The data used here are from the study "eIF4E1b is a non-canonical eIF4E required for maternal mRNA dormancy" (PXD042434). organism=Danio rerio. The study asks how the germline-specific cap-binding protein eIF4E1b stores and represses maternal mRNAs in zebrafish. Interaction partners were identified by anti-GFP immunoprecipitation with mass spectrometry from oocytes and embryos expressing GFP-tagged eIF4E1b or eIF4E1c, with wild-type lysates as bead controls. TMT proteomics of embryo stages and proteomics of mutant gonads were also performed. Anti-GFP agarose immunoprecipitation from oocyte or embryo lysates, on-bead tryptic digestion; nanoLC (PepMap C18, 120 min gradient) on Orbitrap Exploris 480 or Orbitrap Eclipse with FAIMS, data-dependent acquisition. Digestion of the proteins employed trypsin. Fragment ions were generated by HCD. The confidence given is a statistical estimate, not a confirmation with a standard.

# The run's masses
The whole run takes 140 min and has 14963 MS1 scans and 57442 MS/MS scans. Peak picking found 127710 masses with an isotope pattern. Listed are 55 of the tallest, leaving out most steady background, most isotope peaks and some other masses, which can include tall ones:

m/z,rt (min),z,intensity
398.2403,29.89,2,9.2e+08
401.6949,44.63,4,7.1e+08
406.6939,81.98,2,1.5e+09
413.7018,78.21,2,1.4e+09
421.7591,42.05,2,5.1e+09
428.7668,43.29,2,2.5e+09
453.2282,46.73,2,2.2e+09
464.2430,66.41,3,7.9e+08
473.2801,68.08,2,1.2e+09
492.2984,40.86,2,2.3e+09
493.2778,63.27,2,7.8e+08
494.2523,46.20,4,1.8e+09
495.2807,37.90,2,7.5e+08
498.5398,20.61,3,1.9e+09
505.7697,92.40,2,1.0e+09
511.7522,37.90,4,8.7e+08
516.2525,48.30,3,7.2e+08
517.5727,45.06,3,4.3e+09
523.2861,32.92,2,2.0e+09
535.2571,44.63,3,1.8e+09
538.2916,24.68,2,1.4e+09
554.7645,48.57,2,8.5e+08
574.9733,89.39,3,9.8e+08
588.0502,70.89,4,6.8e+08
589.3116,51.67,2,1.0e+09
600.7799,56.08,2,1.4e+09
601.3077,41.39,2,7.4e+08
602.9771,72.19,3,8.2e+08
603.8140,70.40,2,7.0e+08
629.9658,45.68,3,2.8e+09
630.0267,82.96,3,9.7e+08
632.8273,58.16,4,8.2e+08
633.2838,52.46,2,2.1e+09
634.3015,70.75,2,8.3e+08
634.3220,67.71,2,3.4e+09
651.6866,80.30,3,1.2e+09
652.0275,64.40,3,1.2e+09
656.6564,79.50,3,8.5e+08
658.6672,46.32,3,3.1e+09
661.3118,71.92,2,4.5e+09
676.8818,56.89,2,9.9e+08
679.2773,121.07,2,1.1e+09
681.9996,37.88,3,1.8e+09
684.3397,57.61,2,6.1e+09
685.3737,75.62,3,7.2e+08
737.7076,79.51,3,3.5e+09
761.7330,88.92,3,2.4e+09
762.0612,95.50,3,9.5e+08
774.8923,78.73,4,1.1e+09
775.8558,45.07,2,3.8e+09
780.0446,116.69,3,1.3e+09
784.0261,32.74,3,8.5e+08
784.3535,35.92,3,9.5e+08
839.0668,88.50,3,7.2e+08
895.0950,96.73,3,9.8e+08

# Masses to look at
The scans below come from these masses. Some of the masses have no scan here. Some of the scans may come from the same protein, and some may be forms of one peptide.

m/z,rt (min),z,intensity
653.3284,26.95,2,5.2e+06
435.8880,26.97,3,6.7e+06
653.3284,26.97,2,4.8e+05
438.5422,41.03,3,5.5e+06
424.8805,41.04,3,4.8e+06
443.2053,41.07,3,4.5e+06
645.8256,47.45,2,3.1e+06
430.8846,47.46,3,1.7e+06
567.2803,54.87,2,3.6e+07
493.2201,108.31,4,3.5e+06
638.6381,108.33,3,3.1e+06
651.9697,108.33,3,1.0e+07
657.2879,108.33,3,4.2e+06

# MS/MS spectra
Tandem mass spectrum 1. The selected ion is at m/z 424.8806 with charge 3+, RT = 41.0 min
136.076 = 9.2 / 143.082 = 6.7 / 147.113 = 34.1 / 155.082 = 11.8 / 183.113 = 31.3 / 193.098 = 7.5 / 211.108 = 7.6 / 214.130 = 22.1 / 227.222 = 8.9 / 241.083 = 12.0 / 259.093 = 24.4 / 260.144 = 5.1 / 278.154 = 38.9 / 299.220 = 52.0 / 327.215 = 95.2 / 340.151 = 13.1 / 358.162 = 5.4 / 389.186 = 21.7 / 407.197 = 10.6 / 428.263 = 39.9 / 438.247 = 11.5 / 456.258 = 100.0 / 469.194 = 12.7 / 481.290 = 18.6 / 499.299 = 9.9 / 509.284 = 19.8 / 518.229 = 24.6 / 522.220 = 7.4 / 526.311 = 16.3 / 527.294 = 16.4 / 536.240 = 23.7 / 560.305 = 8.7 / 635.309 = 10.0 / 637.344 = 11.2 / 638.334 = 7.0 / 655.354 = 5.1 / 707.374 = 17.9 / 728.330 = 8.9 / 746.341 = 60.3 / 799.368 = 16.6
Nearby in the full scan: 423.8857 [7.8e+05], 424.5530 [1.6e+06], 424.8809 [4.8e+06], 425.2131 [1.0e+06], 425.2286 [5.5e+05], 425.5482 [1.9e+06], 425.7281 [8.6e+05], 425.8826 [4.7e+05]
Sequence: RGLEAQ[Ammonia-loss]VEEMK (confidence 70%)
Fragment matches: y(1) = 147.113, int. Q[Ammonia-loss]V-28 = 183.113, int. Q[Ammonia-loss]V = 211.108, b(2) = 214.130, int. EE-18 = 241.083, int. EE = 259.093, y(2)-18 = 260.144, y(2) = 278.154, a(3) = 299.220, b(3) = 327.215, int. Q[Ammonia-loss]VE = 340.151, int. VEE = 358.162, y(3)-18 = 389.186, y(3) = 407.197, a(4) = 428.263, b(4)-18 = 438.247, b(4) = 456.258, int. Q[Ammonia-loss]VEE = 469.194, a(5) = 499.299, b(5)-18 = 509.284, y(4)-18 = 518.229, b(5) = 527.294, y(4) = 536.240, y(5) = 635.309, y(6)-18 = 728.330, y(6) = 746.341, y(7)-18 = 799.368

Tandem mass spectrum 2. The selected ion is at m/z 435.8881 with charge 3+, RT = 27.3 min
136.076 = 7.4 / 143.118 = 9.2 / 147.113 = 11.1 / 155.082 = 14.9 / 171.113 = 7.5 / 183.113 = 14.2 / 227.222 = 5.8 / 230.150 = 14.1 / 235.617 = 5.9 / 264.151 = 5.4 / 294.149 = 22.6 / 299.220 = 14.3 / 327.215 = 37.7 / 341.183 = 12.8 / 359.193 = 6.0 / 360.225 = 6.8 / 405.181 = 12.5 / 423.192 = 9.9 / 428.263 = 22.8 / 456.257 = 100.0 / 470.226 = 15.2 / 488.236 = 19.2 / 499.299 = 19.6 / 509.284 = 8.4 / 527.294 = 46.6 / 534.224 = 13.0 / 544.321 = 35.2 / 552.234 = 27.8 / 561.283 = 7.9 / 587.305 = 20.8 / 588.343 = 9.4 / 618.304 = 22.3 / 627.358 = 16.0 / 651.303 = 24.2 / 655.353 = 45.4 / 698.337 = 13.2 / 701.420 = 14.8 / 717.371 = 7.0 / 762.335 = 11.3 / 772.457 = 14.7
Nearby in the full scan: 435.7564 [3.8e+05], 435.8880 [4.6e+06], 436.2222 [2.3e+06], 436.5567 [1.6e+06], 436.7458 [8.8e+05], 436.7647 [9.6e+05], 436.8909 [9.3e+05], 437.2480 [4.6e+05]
Sequence: RGLEAQVEEM[Oxidation]K (confidence 99%)
Fragment matches: int. GL-28 = 143.118, y(1) = 147.113, int. GL = 171.113, y(2)-64 = 230.150, b(5)^2 = 264.151, y(2) = 294.149, a(3) = 299.220, b(3) = 327.215, y(3)-64 = 359.193, y(3)-18 = 405.181, y(3) = 423.192, a(4) = 428.263, b(4) = 456.257, y(4)-64 = 488.236, a(5) = 499.299, b(5)-18 = 509.284, b(5) = 527.294, y(4)-18 = 534.224, y(4) = 552.234, y(5)-64 = 587.305, a(6) = 627.358, y(5) = 651.303, b(6) = 655.353, y(6)-17 = 762.335

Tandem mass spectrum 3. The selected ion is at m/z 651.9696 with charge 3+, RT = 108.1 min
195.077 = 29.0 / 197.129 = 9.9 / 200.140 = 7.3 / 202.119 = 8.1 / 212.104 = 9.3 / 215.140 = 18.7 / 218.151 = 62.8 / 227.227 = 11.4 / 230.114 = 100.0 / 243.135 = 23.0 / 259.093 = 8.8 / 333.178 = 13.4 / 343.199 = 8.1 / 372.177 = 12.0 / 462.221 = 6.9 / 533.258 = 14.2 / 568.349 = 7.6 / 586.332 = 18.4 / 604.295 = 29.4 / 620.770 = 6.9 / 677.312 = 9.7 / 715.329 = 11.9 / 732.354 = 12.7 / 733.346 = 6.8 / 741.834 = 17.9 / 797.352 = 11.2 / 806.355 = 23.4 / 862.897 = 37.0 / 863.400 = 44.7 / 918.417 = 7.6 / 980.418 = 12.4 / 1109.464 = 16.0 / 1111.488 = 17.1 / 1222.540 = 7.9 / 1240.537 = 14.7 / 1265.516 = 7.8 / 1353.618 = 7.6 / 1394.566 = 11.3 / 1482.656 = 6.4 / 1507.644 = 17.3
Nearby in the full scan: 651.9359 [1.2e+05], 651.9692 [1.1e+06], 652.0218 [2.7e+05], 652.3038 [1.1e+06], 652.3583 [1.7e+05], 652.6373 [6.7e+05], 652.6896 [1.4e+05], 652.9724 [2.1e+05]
Sequence: TQLEELEDELQAAEDAK with a sodium ion in place of a proton (+21.982 Da) (unlocalised) (confidence 90%)
Fragment matches: y(2)-18 = 200.140, a(2) = 202.119, b(2)-18 = 212.104, int. LE-28 = 215.140, y(2) = 218.151, b(2) = 230.114, int. LE = 243.135, int. EE = 259.093, y(3) = 333.178, b(3) = 343.199, int. LEE = 372.177, y(4) = 462.221, y(5) = 533.258, y(6) = 604.295, y(11)^2 = 620.770, y(12)^2 = 677.312, y(7)-17 = 715.329, y(7) = 732.354, y(13)^2 = 741.834, y(14)-18^2 = 797.352, y(14)^2 = 806.355, y(15)^2 = 862.897, y(15)^2 iso1 = 863.400, y(16)-17^2 = 918.417, b(8) = 980.418, b(9) = 1109.464, b(10) = 1222.540, y(11) = 1240.537, y(12) = 1353.618, y(13) = 1482.656

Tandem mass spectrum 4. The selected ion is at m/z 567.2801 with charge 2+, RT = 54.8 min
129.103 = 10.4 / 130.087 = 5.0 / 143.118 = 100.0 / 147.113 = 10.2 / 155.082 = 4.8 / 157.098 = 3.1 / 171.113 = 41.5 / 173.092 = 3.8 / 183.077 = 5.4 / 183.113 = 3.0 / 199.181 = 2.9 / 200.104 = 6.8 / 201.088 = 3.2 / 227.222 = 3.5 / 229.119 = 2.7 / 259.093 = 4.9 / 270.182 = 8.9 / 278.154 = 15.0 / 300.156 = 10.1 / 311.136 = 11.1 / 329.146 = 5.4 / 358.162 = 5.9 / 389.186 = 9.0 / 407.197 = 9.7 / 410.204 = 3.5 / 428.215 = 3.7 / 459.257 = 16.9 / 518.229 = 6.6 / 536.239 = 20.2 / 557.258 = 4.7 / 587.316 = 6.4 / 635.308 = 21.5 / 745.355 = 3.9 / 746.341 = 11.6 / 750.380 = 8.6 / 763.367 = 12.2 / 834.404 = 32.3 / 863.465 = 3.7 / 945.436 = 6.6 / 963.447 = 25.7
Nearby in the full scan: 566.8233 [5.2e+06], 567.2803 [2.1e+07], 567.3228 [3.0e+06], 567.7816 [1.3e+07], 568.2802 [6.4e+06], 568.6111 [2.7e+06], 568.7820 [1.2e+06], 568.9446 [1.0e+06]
Sequence: GLEAQVEEMK (confidence 99%)
Fragment matches: y(1)-18 = 129.103, y(1)-17 = 130.087, a(2) = 143.118, y(1) = 147.113, b(2) = 171.113, int. EA-28 = 173.092, int. EA-18 = 183.077, int. AQ = 200.104, int. EA = 201.088, int. VE = 229.119, int. EE = 259.093, y(2) = 278.154, b(3) = 300.156, int. EAQ-18 = 311.136, int. EAQ = 329.146, int. VEE = 358.162, y(3)-18 = 389.186, y(3) = 407.197, int. EAQV = 428.215, y(4)-18 = 518.229, y(4) = 536.239, y(5) = 635.308, y(6)-18 = 745.355, y(6)-17 = 746.341, y(6) = 763.367, y(7) = 834.404, y(8)-18 = 945.436, y(8) = 963.447

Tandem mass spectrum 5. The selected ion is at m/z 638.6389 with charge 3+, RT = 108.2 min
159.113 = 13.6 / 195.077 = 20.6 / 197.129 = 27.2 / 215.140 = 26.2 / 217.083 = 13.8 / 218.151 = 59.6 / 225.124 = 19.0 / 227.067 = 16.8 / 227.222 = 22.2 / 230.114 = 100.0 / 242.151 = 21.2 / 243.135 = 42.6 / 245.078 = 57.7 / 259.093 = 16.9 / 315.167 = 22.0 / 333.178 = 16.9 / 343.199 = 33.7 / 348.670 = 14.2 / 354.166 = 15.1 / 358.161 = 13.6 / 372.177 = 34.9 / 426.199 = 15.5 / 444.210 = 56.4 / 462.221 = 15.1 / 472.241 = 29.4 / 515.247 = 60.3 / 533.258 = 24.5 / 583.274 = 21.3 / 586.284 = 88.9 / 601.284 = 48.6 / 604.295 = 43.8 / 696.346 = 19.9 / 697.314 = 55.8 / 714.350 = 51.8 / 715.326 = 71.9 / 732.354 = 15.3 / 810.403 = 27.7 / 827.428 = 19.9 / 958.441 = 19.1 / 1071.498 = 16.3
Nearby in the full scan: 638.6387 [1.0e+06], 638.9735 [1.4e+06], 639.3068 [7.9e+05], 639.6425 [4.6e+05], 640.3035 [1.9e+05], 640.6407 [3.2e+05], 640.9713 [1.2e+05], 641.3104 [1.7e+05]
Sequence: no reliable match

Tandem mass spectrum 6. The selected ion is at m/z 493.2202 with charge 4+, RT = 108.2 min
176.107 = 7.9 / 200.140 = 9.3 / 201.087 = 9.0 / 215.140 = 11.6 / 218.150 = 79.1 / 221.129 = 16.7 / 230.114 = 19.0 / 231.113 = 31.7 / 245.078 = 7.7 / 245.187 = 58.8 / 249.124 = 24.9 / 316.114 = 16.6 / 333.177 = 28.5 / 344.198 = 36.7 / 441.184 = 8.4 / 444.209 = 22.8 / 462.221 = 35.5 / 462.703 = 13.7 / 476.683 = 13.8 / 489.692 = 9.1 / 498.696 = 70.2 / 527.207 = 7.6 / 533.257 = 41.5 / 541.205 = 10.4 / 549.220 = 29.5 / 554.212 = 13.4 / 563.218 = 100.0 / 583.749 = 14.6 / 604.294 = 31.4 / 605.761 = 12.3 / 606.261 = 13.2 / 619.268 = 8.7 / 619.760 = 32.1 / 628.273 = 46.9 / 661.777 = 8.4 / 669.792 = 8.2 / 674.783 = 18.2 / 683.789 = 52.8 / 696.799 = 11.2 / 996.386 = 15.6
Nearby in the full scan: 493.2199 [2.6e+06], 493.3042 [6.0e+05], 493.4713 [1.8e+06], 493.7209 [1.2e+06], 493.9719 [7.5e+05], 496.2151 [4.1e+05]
Sequence: TQLEELEDELQAAEDAK plus a calcium ion in place of two protons (+37.947 Da), site not determined (confidence 40%)
Fragment matches: y(2)-18 = 200.140, y(2) = 218.150, b(2) = 230.114, int. AED = 316.114, y(3) = 333.177, y(4)-18 = 444.209, y(4) = 462.221, y(5) = 533.257, y(6) = 604.294, b(8) = 996.386

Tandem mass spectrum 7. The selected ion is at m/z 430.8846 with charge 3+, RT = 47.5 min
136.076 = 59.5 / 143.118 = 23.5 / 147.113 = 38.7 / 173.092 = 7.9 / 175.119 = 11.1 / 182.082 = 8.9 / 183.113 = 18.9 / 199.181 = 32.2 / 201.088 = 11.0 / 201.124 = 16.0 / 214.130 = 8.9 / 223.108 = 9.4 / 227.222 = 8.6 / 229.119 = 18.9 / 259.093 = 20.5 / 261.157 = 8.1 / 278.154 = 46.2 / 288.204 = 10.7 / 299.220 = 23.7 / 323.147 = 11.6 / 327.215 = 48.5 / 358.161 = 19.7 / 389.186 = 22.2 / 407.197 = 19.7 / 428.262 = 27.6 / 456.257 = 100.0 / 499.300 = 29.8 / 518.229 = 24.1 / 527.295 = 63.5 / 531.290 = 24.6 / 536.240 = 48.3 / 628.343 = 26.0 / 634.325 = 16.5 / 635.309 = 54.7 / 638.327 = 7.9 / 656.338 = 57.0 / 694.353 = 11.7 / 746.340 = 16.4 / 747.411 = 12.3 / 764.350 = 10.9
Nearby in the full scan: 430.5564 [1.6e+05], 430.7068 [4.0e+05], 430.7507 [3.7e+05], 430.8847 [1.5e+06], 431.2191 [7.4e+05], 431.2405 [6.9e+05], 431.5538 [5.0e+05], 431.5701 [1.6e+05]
Against scan 2, the neutral mass is about 15.01 Da lighter. The peaks in common include scan 2's b(3), b(4), b(5) and y(1).
Sequence: RGLEAQ[Deamidated]VEEMK (confidence 99%)
Fragment matches: y(1) = 147.113, int. EA-28 = 173.092, int. EA = 201.088, int. Q[Deamidated]V-28 = 201.124, b(2) = 214.130, int. Q[Deamidated]V = 229.119, int. EE = 259.093, y(2) = 278.154, a(3) = 299.220, b(3) = 327.215, int. Q[Deamidated]VE = 358.161, y(3)-18 = 389.186, y(3) = 407.197, a(4) = 428.262, b(4) = 456.257, a(5) = 499.300, y(4)-18 = 518.229, b(5) = 527.295, y(4) = 536.240, a(6) = 628.343, y(5) = 635.309, b(6)-18 = 638.327, b(6) = 656.338, y(6)-18 = 746.340, y(6) = 764.350

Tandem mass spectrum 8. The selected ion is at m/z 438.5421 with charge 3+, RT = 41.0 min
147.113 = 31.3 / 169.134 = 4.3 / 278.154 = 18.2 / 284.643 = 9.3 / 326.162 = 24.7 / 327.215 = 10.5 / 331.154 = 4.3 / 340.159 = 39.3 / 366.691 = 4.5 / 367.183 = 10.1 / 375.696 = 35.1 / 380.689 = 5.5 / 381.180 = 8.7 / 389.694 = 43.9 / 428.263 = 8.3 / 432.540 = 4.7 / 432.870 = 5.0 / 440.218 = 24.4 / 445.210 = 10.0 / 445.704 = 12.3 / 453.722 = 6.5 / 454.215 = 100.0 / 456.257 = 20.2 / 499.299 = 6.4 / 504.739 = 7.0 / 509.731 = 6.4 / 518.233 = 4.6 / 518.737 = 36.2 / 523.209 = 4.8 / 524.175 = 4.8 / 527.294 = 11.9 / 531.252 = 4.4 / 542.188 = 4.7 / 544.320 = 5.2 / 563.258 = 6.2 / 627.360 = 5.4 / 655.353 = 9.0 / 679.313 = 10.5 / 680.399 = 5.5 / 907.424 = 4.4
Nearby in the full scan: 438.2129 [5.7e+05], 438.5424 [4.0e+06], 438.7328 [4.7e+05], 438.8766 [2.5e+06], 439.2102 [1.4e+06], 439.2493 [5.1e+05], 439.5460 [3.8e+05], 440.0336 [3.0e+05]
Sequence: not identified

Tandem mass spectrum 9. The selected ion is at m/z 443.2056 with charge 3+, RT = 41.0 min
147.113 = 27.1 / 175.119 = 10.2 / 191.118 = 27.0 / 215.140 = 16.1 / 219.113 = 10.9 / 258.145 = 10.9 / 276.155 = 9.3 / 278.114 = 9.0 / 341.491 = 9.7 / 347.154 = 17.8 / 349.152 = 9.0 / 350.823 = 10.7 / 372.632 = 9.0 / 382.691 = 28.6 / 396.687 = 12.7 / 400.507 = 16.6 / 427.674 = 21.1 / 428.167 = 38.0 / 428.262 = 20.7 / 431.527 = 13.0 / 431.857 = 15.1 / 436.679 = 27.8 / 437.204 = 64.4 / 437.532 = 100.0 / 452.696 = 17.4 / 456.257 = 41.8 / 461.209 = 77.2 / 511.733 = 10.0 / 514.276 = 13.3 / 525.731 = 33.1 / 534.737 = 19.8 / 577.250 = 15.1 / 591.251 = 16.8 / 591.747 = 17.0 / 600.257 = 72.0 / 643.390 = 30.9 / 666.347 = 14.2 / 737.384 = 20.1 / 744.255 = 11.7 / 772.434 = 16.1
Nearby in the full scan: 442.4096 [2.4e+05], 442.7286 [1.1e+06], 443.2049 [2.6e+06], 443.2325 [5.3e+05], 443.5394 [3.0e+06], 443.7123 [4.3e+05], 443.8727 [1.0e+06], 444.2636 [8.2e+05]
Sequence: no peptide assigned

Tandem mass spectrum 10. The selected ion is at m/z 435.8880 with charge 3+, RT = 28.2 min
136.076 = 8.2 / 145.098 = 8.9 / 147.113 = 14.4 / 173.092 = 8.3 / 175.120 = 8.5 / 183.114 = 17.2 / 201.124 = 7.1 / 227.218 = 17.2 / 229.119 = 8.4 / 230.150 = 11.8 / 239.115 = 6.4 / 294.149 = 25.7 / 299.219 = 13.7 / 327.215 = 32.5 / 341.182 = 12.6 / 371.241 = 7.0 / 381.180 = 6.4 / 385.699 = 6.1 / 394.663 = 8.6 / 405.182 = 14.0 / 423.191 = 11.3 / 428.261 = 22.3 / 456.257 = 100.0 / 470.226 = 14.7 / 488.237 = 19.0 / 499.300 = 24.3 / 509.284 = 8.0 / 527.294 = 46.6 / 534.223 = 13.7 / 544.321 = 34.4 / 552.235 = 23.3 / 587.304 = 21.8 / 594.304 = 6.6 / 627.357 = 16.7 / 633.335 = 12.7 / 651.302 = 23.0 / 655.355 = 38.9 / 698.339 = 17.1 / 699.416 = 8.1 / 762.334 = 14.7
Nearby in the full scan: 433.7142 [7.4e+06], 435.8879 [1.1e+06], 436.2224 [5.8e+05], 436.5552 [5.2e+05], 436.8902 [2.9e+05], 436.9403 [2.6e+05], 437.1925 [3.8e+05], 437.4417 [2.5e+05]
Same precursor as scan 2. Shared peaks include that scan's b(4), b(5), b(6), y(1), y(2), y(3), y(4) and y(5).
Sequence: RGLEAQVEEM[Oxidation]K (confidence 99%)
Fragment matches: y(1) = 147.113, int. VE-28 = 201.124, int. VE = 229.119, y(2)-64 = 230.150, y(2) = 294.149, a(3) = 299.219, b(3) = 327.215, y(6)-18^2 = 381.180, y(3)-18 = 405.182, y(3) = 423.191, a(4) = 428.261, b(4) = 456.257, y(4)-64 = 488.237, a(5) = 499.300, b(5)-18 = 509.284, b(5) = 527.294, y(4)-18 = 534.223, y(4) = 552.235, y(5)-64 = 587.304, a(6) = 627.357, y(5) = 651.302, b(6) = 655.355, y(6)-17 = 762.334

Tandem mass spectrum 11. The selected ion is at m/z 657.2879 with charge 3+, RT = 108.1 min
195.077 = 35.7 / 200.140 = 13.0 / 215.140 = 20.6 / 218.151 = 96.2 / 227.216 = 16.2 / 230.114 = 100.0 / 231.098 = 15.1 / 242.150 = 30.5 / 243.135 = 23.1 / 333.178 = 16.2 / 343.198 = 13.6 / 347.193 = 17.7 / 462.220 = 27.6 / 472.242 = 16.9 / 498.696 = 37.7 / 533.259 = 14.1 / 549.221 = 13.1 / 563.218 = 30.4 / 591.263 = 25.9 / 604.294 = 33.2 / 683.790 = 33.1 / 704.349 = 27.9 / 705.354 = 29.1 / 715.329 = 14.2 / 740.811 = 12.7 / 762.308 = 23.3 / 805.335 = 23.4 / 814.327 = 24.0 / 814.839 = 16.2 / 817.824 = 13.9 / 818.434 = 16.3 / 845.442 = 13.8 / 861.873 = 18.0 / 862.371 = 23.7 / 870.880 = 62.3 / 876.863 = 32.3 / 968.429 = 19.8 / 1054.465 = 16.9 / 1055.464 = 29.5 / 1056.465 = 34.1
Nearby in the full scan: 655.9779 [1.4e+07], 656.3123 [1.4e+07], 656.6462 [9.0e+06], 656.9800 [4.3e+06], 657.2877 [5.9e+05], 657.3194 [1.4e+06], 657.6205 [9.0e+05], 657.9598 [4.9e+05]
Relative to scan 3, this peptide measures about 15.95 Da heavier. Shared peaks include scan 3's b(2), b(3), y(2), y(3), y(4), y(5) and y(6). Shifted by that mass, divided by the ion's charge: that scan's y(15)^2 to 870.880.
Sequence: TQLEELEDELQAAEDAK, carrying a calcium ion in place of two protons (+37.947 Da) at an undetermined site (confidence 90%)
Fragment matches: y(2)-18 = 200.140, int. LE-28 = 215.140, y(2) = 218.151, b(2) = 230.114, int. QL = 242.150, int. LE = 243.135, y(3) = 333.178, b(3) = 343.198, y(4) = 462.220, b(4) = 472.242, y(5) = 533.259, y(6) = 604.294, y(7)-17 = 715.329, y(13)-18^2 = 740.811, y(14)-18^2 = 805.335, y(8) = 845.442, y(15)-18^2 = 861.873, y(15)-17^2 = 862.371, y(15)^2 = 870.880

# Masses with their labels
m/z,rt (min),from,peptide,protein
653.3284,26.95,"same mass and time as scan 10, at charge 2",RGLEAQVEEM[Oxidation]K,myh11a
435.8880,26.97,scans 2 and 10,RGLEAQVEEM[Oxidation]K,myh11a
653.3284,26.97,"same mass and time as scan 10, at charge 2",RGLEAQVEEM[Oxidation]K,myh11a
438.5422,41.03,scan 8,unknown,-
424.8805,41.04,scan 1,RGLEAQ[Ammonia-loss]VEEMK (uncertain),"myh11a, if the peptide is right"
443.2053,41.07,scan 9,unknown,-
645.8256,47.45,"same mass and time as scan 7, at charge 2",RGLEAQ[Deamidated]VEEMK,myh11a
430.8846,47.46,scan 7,RGLEAQ[Deamidated]VEEMK,myh11a
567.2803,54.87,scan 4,GLEAQVEEMK,myh11a
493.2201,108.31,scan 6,"TQLEELEDELQAAEDAK plus a calcium ion in place of two protons (+37.947 Da), site not determined (only a guess)","myh11a, if the peptide is right"
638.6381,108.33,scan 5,unknown,-
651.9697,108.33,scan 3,"TQLEELEDELQAAEDAK and a sodium ion in place of a proton (+21.982 Da), position not fixed by the fragments",myh11a
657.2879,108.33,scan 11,"TQLEELEDELQAAEDAK plus a calcium ion in place of two protons (+37.947 Da), site not determined",myh11a

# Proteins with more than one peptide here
- Scans 2, 3, 4, 7, 10 and 11: 3 peptides of Myosin-11a isoform X1 (myh11a, A0A8M9QFE6). These scans cover residues 1542-1569 of its 1983 residues. Scans 1 and 6 may belong here too.